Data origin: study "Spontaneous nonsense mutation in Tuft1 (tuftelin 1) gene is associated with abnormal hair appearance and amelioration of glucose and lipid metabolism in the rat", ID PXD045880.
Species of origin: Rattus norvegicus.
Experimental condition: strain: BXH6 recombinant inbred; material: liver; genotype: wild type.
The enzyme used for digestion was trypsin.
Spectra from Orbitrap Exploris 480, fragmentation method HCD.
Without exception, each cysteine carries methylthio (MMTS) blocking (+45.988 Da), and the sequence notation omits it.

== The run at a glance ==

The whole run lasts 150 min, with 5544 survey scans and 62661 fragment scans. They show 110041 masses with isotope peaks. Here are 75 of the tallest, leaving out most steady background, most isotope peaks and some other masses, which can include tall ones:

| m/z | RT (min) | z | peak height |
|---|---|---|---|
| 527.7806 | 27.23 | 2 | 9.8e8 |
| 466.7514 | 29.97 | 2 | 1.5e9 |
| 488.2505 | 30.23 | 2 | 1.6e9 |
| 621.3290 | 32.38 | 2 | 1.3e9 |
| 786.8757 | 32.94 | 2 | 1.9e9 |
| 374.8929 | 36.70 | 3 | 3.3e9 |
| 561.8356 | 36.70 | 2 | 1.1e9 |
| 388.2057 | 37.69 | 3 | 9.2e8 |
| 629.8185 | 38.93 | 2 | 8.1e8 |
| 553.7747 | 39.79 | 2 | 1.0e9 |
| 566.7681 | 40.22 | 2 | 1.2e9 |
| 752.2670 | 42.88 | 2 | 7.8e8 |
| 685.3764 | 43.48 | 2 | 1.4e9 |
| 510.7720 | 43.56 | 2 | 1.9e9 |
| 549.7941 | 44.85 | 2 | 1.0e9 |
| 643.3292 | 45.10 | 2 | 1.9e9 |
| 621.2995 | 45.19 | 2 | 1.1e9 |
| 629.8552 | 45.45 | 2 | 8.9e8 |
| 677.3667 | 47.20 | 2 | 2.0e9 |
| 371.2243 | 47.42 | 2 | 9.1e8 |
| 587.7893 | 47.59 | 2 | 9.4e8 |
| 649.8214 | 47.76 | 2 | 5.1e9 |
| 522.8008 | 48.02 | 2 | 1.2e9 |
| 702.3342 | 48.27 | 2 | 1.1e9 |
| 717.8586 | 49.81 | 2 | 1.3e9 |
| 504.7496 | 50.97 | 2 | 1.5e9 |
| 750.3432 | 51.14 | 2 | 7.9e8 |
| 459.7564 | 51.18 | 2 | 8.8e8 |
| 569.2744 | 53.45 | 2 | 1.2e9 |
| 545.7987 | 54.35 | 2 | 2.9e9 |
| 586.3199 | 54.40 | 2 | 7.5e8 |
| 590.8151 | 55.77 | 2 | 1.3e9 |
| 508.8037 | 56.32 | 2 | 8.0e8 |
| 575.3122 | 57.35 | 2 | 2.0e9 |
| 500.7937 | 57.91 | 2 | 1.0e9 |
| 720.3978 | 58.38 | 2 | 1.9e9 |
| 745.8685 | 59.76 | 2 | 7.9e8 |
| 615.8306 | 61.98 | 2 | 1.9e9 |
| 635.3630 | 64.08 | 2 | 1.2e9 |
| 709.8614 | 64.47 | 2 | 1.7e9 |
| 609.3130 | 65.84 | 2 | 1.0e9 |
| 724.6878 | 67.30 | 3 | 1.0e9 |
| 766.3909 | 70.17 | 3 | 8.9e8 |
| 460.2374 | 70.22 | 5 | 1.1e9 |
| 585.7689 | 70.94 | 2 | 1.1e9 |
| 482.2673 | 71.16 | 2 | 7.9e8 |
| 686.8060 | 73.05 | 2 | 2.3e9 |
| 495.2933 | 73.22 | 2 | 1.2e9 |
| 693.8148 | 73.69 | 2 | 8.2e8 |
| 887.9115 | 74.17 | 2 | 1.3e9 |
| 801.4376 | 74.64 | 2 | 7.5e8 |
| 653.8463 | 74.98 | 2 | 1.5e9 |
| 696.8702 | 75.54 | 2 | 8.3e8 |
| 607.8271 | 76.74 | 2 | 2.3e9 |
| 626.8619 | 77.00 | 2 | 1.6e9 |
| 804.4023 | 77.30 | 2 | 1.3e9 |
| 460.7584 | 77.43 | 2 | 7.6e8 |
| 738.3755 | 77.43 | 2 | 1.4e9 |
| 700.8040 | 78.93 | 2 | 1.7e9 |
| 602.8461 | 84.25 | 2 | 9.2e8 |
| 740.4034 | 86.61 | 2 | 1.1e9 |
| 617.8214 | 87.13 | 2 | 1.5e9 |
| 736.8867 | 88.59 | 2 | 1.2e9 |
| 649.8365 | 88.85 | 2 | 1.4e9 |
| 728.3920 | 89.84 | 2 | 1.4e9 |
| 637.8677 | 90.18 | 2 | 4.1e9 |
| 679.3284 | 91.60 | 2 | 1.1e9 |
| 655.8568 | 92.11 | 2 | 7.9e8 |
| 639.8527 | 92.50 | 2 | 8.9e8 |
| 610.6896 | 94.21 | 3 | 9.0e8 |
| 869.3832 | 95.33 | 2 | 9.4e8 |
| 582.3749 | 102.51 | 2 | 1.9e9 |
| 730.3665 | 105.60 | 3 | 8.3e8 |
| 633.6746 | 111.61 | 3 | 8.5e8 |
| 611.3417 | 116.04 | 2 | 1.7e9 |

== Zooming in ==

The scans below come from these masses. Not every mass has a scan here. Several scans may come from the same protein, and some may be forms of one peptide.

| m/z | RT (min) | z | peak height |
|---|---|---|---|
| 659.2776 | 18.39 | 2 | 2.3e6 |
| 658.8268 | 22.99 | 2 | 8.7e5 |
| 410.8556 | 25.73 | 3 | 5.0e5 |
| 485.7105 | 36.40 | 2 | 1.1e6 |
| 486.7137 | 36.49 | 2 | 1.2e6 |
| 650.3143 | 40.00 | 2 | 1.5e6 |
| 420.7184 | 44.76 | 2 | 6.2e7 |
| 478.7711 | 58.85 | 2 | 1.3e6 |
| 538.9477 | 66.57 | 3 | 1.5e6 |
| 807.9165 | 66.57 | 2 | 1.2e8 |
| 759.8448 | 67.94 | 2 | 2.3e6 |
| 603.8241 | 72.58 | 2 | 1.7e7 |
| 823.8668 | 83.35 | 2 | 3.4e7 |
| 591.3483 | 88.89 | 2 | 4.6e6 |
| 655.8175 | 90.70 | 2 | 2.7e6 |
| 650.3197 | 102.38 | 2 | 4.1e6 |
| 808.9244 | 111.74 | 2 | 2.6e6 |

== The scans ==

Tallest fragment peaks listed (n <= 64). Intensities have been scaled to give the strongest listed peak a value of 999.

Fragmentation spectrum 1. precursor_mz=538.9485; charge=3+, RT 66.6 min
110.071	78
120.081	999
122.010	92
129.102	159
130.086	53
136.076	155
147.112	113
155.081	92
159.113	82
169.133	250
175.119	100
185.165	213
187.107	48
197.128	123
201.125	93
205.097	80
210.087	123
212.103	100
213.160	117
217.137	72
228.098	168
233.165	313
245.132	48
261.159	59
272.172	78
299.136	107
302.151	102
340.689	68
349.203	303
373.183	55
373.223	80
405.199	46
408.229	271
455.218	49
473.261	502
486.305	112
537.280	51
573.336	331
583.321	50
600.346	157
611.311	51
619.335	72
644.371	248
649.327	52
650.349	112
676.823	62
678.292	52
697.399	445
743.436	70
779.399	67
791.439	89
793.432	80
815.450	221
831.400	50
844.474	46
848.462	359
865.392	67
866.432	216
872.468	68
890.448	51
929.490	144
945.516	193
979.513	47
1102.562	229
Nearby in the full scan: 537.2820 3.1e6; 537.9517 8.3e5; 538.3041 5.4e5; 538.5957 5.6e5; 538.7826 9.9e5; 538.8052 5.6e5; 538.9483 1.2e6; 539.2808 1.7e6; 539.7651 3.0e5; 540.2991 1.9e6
Peak identities: 175.119 = y1, 272.172 = y2, 373.223 = y3, 486.305 = y4, 600.346 = y5, 697.399 = y6, 349.203 = y6^2, 844.474 = y7, 1102.562 = y11, 779.399 = y16^2, 583.321 = y5-NH3, 340.689 = y6-NH3^2, 228.098 = b3-H2O, 299.136 = b4-H2O, 120.081 = immonium F
Proposed peptide: GSTAPVGGGSFPNITPR
Confidence in the match: 0.99
From: Protein disulfide-isomerase A6 (Pdia6, Q63081)

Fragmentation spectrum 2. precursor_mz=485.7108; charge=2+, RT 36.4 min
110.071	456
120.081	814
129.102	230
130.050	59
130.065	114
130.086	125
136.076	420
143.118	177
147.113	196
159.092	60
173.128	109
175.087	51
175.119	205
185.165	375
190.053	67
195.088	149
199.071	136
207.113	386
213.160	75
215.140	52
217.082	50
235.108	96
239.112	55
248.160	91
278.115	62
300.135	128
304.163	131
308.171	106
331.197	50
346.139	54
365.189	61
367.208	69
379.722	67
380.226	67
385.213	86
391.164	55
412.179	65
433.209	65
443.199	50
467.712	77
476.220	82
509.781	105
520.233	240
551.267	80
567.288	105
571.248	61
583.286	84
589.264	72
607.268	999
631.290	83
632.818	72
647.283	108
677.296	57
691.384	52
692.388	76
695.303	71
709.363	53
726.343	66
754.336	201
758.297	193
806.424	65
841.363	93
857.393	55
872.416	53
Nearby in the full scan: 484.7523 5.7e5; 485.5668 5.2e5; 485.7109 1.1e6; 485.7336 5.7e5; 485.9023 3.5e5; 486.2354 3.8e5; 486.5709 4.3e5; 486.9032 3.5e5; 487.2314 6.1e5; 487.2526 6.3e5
Peak identities: 175.119 = y1, 304.163 = y2, 433.209 = y3, 520.233 = y4, 607.268 = y5, 754.336 = y6, 841.363 = y7, 130.050 = b1, 217.082 = b2, 589.264 = y5-H2O, 412.179 = y7-H2O^2, 199.071 = b2-H2O, 346.139 = b3-H2O, 120.081 = immonium F
Proposed peptide: (ac)-SSFSSEER
Confidence in the match: 0.99
From: inorganic diphosphatase (Ppa1, Q499R7)

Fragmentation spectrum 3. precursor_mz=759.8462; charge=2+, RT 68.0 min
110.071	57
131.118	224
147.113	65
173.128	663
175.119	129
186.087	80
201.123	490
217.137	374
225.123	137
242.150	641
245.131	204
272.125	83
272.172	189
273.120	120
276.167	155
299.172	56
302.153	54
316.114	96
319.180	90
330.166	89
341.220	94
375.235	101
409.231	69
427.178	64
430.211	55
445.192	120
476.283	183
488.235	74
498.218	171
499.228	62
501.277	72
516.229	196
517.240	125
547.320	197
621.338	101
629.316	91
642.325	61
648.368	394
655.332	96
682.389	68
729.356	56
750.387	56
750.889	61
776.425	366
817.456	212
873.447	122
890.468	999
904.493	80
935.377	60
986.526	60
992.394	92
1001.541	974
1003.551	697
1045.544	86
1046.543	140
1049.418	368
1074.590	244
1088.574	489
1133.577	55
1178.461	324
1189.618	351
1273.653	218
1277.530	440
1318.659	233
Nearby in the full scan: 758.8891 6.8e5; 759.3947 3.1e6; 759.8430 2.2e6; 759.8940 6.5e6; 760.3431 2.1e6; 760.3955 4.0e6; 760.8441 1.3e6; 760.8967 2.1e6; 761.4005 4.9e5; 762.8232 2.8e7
Peak identities: 147.113 = y1, 642.325 = y5, 729.356 = y6, 935.377 = y8, 992.394 = y9, 1049.418 = y10, 1178.461 = y11, 1277.530 = y12, 242.150 = b2, 341.220 = b3, 225.123 = b2-NH3
Proposed peptide: LQVEGGGCSGFQYK
Confidence in the match: 0.99
From: Iron-sulfur cluster assembly 2 homolog, mitochondrial (Isca2, A0A8I5ZSL2)
Probable second peptide in the scan: SLEDALNQTATVTR, 2+, precursor 759.89. Ions: 175.119 = y1, 201.123 = b2, 276.167 = y2, 330.166 = b3, 375.235 = y3, 445.192 = b4, 476.283 = y4, 516.229 = b5, 547.320 = y5, 629.316 = b6, 648.368 = y6, 776.425 = y7, 890.468 = y8, 1003.551 = y9, 1074.590 = y10, 1189.618 = y11, 1318.659 = y12

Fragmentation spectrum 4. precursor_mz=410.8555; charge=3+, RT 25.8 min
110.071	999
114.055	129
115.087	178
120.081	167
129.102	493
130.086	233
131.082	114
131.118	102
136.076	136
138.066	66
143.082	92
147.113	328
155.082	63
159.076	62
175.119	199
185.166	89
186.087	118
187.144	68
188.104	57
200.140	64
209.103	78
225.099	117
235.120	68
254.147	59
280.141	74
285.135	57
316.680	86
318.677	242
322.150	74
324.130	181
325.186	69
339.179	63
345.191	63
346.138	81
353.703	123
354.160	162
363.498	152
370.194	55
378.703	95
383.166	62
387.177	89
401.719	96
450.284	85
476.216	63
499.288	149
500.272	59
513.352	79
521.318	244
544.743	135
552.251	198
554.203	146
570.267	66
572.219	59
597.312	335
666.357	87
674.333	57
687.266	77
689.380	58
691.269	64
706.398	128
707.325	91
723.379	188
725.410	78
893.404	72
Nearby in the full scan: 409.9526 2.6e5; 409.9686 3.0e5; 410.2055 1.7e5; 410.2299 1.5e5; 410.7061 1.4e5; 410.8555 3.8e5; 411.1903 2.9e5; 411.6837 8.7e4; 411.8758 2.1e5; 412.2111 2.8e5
Peak identities: 147.113 = y1, 554.203 = y5, 691.269 = y6, 346.138 = y6^2, 476.216 = y8^2, 544.743 = y9^2, 363.498 = y9^3, 387.177 = y10^3, 143.082 = b2, 280.141 = b3, 339.179 = b6^2, 129.102 = y1-H2O, 130.086 = y1-NH3, 115.087 = a2, 110.071 = immonium H, 120.081 = immonium F
Proposed peptide: AAHFLHGCNSK
Confidence in the match: 0.99
From: Cell division cycle 23 (Cdc23, A0A8I6AB31)

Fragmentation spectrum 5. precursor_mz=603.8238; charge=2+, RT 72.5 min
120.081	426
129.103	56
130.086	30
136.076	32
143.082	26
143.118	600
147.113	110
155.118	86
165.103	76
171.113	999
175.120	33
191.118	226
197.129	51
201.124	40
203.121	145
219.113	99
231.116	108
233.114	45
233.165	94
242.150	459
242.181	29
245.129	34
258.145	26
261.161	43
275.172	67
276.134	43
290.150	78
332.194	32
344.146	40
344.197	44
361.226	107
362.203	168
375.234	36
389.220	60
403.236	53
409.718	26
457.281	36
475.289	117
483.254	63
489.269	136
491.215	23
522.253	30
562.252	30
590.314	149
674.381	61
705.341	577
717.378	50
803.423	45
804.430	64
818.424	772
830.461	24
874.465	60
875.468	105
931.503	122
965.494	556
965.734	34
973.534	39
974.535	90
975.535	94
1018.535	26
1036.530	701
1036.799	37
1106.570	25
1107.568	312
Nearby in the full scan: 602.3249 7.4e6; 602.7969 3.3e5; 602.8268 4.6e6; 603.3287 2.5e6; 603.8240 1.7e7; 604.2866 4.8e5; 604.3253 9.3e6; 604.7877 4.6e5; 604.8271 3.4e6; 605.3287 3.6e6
Peak identities: 147.113 = y1, 275.172 = y2, 362.203 = y3, 475.289 = y4, 590.314 = y5, 705.341 = y6, 818.424 = y7, 409.718 = y7^2, 965.494 = y8, 483.254 = y8^2, 1036.530 = y9, 1107.568 = y10, 171.113 = b2, 242.150 = b3, 389.220 = b4, 129.103 = y1-H2O, 130.086 = y1-NH3, 258.145 = y2-NH3, 344.197 = y3-H2O, 457.281 = y4-H2O, 143.118 = a2, 361.226 = a4, 143.082 = int AA, 191.118 = int AF-CO, 201.124 = int LS, 219.113 = int AF, 233.165 = int FL-CO, 261.161 = int FL, 290.150 = int AAF, 332.194 = int AFL, 344.146 = int LDD, 403.236 = int AAFL, 491.215 = int FLDD, 120.081 = immonium F
Proposed peptide: VAAFLDDLSQK
Confidence in the match: 0.99
From: Neurolysin, mitochondrial (Nln, P42676)

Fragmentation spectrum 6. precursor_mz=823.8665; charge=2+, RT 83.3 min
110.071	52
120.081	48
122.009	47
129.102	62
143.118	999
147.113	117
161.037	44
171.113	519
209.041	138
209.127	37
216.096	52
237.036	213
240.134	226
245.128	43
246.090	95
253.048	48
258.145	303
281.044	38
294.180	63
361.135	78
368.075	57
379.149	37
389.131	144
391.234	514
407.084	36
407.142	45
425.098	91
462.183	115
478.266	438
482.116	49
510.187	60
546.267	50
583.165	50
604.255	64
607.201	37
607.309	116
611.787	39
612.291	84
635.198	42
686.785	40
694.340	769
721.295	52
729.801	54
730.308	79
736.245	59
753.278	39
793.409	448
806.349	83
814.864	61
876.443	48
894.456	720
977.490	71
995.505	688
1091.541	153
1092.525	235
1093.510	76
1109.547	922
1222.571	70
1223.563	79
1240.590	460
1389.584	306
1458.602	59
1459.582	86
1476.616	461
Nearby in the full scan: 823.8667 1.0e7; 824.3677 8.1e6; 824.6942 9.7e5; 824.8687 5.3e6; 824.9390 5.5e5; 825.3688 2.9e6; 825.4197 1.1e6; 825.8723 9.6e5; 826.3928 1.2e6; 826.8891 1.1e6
Peak identities: 147.113 = y1, 294.180 = y2, 391.234 = y3, 478.266 = y4, 607.309 = y5, 694.340 = y6, 793.409 = y7, 894.456 = y8, 995.505 = y9, 1109.547 = y10, 1240.590 = y11, 1389.584 = y12, 1476.616 = y13, 171.113 = b2, 258.145 = b3, 407.142 = b4, 753.278 = b7, 129.102 = y1-H2O, 876.443 = y8-H2O, 977.490 = y9-H2O, 1091.541 = y10-H2O, 1092.525 = y10-NH3, 546.267 = y10-H2O^2, 1222.571 = y11-H2O, 1223.563 = y11-NH3, 611.787 = y11-H2O^2, 686.785 = y12-NH3^2, 1458.602 = y13-H2O, 1459.582 = y13-NH3, 729.801 = y13-H2O^2, 240.134 = b3-H2O, 389.131 = b4-H2O, 635.198 = b6-NH3, 736.245 = b7-NH3, 143.118 = a2, 379.149 = a4, 814.864 = precursor-H2O^2, 209.041 = int SC-CO, 216.096 = int NT, 237.036 = int SC, 245.128 = int PF, 246.090 = int MN, 253.048 = int CM-CO, 281.044 = int CM, 368.075 = int SCM, 482.116 = int SCMN, 120.081 = immonium F, 730.308 = y13-H2O^2+i
Proposed peptide: GISCMNTTVSESPFK
Confidence in the match: 0.99
From: inorganic diphosphatase (Ppa1, Q499R7)

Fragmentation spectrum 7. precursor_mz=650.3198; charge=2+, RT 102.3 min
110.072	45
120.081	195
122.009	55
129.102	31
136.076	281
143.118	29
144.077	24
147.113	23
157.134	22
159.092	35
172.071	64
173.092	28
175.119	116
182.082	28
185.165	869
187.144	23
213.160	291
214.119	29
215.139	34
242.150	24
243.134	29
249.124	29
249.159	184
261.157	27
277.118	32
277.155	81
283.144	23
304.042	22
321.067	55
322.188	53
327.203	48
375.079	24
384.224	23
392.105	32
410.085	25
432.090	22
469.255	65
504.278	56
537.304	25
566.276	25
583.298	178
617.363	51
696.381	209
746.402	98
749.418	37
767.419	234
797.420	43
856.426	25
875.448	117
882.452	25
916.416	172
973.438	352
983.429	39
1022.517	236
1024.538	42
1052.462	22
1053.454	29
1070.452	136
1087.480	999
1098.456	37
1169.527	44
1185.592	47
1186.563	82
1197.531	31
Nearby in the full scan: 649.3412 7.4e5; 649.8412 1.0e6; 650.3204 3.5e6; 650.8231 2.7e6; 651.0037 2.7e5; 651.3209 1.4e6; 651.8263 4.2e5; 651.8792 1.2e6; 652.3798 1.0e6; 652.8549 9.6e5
Peak identities: 175.119 = y1, 322.188 = y2, 469.255 = y3, 583.298 = y4, 696.381 = y5, 767.419 = y6, 916.416 = y7, 973.438 = y8, 1087.480 = y9, 213.160 = b2, 327.203 = b3, 384.224 = b4, 566.276 = y4-NH3, 1070.452 = y9-NH3, 1169.527 = y10-NH3, 185.165 = a2, 144.077 = int NG-CO, 172.071 = int NG, 214.119 = int VN, 321.067 = int NGC, 392.105 = int NGCA, 120.081 = immonium F
Proposed peptide: LVNGCALNFFR
Confidence in the match: 0.99
From: NADH dehydrogenase [ubiquinone] 1 alpha subcomplex subunit 8 (Ndufa8, F7EXQ7)

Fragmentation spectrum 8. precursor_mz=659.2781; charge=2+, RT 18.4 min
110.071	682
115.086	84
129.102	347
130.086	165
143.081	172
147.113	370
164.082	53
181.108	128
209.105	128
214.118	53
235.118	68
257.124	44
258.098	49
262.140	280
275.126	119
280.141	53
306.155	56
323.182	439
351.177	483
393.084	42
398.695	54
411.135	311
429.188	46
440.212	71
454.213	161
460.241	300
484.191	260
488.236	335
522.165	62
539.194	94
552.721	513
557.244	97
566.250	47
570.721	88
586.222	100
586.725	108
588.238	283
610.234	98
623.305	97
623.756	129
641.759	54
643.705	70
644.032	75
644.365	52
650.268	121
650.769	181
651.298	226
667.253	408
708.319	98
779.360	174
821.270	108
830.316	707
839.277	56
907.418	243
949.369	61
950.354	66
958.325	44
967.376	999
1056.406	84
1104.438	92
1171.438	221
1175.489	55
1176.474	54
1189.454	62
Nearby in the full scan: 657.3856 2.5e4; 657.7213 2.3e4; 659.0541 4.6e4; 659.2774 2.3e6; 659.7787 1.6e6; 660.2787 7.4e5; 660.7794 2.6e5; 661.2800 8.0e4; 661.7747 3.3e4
Peak identities: 147.113 = y1, 262.140 = y2, 411.135 = y3, 539.194 = y4, 610.234 = y5, 667.253 = y6, 830.316 = y7, 967.376 = y8, 484.191 = y8^2, 1104.438 = y9, 552.721 = y9^2, 588.238 = y10^2, 623.756 = y11^2, 143.081 = b2, 214.118 = b3, 351.177 = b4, 488.236 = b5, 651.298 = b6, 708.319 = b7, 779.360 = b8, 907.418 = b9, 454.213 = b9^2, 1056.406 = b10, 1171.438 = b11, 586.222 = b11^2, 129.102 = y1-H2O, 130.086 = y1-NH3, 522.165 = y4-NH3, 949.369 = y8-H2O, 950.354 = y8-NH3, 115.086 = a2, 323.182 = a4, 460.241 = a5, 623.305 = a6, 650.268 = precursor-H2O^2, 650.769 = precursor-NH3^2, 181.108 = int AH-CO, 209.105 = int AH, 257.124 = int GAQ, 275.126 = int HH, 280.141 = int AAH, 429.188 = int HYGA, 110.071 = immonium H, 586.725 = b11^2+i
Proposed peptide: AAAHHYGAQCDK
Confidence in the match: 0.99
From: NADH dehydrogenase [ubiquinone] 1 alpha subcomplex subunit 8 (Ndufa8, F7EXQ7)

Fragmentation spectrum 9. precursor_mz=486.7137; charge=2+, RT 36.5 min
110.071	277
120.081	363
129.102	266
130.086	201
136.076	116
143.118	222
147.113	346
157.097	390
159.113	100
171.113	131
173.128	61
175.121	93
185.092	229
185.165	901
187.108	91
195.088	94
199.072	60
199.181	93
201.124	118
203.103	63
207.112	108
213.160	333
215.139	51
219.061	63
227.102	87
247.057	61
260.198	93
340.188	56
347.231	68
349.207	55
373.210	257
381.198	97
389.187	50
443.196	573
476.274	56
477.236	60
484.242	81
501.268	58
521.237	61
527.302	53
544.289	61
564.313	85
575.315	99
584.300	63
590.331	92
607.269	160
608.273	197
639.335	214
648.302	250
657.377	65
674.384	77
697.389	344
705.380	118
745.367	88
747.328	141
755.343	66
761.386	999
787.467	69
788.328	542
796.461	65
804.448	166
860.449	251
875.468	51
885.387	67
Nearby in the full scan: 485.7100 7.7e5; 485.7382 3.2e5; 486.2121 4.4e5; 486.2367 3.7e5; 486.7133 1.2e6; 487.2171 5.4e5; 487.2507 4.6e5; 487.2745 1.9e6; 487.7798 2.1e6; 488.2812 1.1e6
Peak identities: 147.113 = y1, 347.231 = y3, 476.274 = y4, 639.335 = y5, 788.328 = y6, 885.387 = y7, 443.196 = y7^2, 185.092 = b2, 129.102 = y1-H2O, 130.086 = y1-NH3, 157.097 = a2, 136.076 = immonium Y
Proposed peptide: SPCYETVK
Confidence in the match: 0.99
From: Tetraspanin-4 (Tspan4, A0A8I5Y7S7)

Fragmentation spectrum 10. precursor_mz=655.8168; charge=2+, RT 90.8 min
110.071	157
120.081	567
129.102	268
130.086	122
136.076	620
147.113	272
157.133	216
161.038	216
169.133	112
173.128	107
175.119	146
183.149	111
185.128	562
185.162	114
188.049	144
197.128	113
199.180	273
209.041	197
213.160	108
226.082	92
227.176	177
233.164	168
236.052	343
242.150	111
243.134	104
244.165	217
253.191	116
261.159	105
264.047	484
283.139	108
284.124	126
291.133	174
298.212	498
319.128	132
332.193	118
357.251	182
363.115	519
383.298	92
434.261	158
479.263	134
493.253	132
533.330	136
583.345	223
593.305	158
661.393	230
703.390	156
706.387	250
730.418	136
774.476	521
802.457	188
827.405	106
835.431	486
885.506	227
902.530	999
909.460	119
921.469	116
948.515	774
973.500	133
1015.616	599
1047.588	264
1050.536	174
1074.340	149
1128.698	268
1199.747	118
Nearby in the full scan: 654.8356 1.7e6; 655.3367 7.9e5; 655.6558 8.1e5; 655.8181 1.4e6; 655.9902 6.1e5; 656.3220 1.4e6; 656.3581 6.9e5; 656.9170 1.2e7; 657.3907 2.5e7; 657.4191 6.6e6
Peak identities: 147.113 = y1, 332.193 = y3, 479.263 = y4, 593.305 = y5, 706.387 = y6, 835.431 = y7, 948.515 = y8, 1047.588 = y9, 264.047 = b2, 363.115 = b3, 129.102 = y1-H2O, 130.086 = y1-NH3, 236.052 = a2, 120.081 = immonium F
Proposed peptide: NCVIELNFGQK
Confidence in the match: 0.99
From: Heterogeneous nuclear ribonucleoprotein U-like protein 2 (Hnrnpul2, A6HZV0)

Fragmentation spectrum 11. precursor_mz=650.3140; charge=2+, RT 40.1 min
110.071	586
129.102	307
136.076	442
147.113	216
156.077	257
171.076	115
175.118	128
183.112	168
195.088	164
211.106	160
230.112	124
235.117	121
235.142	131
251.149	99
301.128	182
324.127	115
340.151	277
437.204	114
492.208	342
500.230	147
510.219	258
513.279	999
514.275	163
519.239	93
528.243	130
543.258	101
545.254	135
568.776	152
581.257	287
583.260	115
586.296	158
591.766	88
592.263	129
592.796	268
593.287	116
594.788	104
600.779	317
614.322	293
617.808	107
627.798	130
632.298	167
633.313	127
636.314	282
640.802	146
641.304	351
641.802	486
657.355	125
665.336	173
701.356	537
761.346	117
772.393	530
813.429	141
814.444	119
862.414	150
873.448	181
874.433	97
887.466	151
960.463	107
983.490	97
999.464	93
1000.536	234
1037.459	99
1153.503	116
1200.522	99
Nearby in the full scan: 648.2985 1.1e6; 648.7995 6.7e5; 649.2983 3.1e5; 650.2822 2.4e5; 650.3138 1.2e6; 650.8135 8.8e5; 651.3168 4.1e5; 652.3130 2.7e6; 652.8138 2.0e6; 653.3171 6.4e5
Peak identities: 175.118 = y1, 513.279 = y5, 614.322 = y6, 701.356 = y7, 772.393 = y8, 873.448 = y9, 960.463 = y10, 545.254 = y11^2, 594.788 = y12^2, 211.106 = b2, 340.151 = b3, 510.219 = b5-H2O, 581.257 = b6-H2O, 183.112 = a2, 641.304 = precursor-H2O^2, 641.802 = precursor-NH3^2
Proposed peptide: (pyro)-QVESTASTPGPSR
Confidence in the match: 0.99
From: Septin-9 (Septin9, Q9QZR6)

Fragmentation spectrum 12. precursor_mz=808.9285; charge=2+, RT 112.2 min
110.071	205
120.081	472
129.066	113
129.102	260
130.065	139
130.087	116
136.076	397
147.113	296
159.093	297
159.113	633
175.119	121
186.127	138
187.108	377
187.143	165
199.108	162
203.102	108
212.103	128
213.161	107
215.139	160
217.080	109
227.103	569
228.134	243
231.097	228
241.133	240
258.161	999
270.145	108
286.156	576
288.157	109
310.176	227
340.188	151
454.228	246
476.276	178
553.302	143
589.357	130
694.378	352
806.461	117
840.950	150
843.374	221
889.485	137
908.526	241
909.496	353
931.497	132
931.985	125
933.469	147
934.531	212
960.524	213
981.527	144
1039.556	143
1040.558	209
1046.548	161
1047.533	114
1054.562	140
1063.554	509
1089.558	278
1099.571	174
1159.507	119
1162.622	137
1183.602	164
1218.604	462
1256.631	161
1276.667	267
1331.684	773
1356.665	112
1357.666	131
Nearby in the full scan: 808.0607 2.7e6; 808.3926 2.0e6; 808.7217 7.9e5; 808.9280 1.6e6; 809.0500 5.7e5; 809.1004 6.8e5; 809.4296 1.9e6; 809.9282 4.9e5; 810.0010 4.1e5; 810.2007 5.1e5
Peak identities: 147.113 = y1, 476.276 = y4, 589.357 = y5, 889.485 = y7, 960.524 = y8, 1089.558 = y9, 1218.604 = y10, 1331.684 = y11, 286.156 = b2, 129.102 = y1-H2O, 130.087 = y1-NH3, 258.161 = a2, 159.093 = immonium W
Proposed peptide: WVIEEANWLTLDK
Confidence in the match: 0.90
From: Glycine N-methyltransferase (Gnmt, P13255)

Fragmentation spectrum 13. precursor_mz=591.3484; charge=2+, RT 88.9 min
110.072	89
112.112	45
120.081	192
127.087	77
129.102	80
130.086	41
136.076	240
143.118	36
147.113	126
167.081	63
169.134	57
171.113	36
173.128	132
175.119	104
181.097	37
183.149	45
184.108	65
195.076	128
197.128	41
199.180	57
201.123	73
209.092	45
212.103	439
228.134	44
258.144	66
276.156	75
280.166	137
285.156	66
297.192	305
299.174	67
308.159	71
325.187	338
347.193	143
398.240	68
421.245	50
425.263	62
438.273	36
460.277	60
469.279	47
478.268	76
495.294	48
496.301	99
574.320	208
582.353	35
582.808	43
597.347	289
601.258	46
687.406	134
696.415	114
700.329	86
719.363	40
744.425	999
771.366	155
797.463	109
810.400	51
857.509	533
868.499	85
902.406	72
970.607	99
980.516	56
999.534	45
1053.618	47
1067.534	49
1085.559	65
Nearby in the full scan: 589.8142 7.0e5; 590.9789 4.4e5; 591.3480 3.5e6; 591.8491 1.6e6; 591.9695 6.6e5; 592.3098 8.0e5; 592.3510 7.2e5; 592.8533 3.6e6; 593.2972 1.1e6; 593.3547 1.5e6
Peak identities: 147.113 = y1, 347.193 = y3, 460.277 = y4, 744.425 = y7, 421.245 = y8^2, 228.134 = b2, 438.273 = b4, 129.102 = y1-H2O, 130.086 = y1-NH3, 201.123 = y2-NH3, 285.156 = int NLG, 325.187 = int NIP, 398.240 = int NLGI, 495.294 = int PNLGI
Proposed peptide: LNIPNLGIEAK
Confidence in the match: 0.65
From: Dynein axonemal heavy chain 5 (Dnah5, M0R8U1), if the peptide is right

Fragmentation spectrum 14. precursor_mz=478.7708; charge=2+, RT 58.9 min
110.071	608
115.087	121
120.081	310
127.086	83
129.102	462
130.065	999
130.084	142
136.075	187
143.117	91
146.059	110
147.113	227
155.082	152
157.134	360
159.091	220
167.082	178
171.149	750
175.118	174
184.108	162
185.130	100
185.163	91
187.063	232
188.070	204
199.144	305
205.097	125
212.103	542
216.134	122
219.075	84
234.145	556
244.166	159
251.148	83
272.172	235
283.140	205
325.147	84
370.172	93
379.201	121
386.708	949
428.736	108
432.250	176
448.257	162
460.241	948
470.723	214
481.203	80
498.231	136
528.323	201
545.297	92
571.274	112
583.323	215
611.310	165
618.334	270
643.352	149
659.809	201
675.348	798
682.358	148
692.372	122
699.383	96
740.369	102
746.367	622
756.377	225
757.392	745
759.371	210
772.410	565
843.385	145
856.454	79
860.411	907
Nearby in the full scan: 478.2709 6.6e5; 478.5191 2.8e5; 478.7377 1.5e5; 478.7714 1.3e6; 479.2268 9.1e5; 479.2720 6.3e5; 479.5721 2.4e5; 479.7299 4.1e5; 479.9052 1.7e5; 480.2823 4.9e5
Peak identities: 175.118 = y1, 432.250 = y4, 618.334 = y5, 675.348 = y6, 772.410 = y7, 386.708 = y7^2, 185.130 = b2, 157.134 = a2, 159.091 = immonium W
Proposed peptide: ALPGWSVAR
Confidence in the match: 0.98
From: Putative GTP-binding protein 6 (Gtpbp6, A0A8I5ZU18)

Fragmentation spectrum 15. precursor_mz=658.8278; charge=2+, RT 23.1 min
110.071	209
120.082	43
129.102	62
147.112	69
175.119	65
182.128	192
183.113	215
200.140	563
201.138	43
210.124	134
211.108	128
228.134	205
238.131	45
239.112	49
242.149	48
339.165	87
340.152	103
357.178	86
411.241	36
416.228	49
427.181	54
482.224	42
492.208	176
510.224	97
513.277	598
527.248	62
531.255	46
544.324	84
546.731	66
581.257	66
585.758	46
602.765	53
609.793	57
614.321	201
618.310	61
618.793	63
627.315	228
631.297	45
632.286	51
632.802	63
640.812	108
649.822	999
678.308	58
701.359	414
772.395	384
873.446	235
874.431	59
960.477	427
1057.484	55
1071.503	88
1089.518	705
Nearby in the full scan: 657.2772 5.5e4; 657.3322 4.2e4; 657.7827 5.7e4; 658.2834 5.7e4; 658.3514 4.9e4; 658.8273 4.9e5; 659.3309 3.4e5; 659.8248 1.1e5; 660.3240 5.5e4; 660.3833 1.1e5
Relative to scan 11, the neutral mass is about 17.03 Da heavier. Shared peaks include that scan's y1, y5, y6, y7, y8, y9 and y10. Moved by the same mass: that scan's b2 to 228.134, b3 to 357.178.
Peak identities: 175.119 = y1, 416.228 = y4, 513.277 = y5, 614.321 = y6, 701.359 = y7, 772.395 = y8, 873.446 = y9, 960.477 = y10, 1089.518 = y11, 228.134 = b2, 357.178 = b3, 1071.503 = y11-H2O, 210.124 = b2-H2O, 211.108 = b2-NH3, 339.165 = b3-H2O, 340.152 = b3-NH3, 427.181 = b4-NH3, 527.248 = b5-H2O, 200.140 = a2, 649.822 = precursor-H2O^2
Proposed peptide: QVESTASTPGPSR
Confidence in the match: 0.99
From: Septin-9 (Septin9, Q9QZR6)

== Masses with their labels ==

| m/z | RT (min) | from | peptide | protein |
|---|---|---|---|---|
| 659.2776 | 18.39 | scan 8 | AAAHHYGAQCDK | Ndufa8 |
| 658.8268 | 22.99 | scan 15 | QVESTASTPGPSR | Septin9 |
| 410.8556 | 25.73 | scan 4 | AAHFLHGCNSK | Cdc23 |
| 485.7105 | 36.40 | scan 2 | (ac)-SSFSSEER | Ppa1 |
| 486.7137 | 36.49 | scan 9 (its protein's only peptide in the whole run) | SPCYETVK | Tspan4 (rests on one peptide) |
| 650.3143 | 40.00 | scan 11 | (pyro)-QVESTASTPGPSR | Septin9 |
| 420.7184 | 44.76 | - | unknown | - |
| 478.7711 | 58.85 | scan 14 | ALPGWSVAR | Gtpbp6 |
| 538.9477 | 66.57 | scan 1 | GSTAPVGGGSFPNITPR | Pdia6 |
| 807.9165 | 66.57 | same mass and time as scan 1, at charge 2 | GSTAPVGGGSFPNITPR | Pdia6 |
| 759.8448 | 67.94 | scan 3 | LQVEGGGCSGFQYK | Isca2 |
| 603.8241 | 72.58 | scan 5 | VAAFLDDLSQK | Nln |
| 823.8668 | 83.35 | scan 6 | GISCMNTTVSESPFK | Ppa1 |
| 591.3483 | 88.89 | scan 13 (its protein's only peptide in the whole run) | LNIPNLGIEAK (uncertain) | Dnah5, if the peptide is right (rests on one peptide) |
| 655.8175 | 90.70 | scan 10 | NCVIELNFGQK | Hnrnpul2 |
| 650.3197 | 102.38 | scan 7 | LVNGCALNFFR | Ndufa8 |
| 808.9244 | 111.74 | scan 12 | WVIEEANWLTLDK | Gnmt |

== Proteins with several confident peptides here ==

- Scans 2 and 6: 2 peptides of inorganic diphosphatase (Ppa1, Q499R7). These scans cover residues 44-51 and 281-295 of its 331 residues.
- Scans 7 and 8: 2 peptides of NADH dehydrogenase [ubiquinone] 1 alpha subcomplex subunit 8 (Ndufa8, F7EXQ7). These scans cover residues 78-89 and 113-123 of its 223 residues.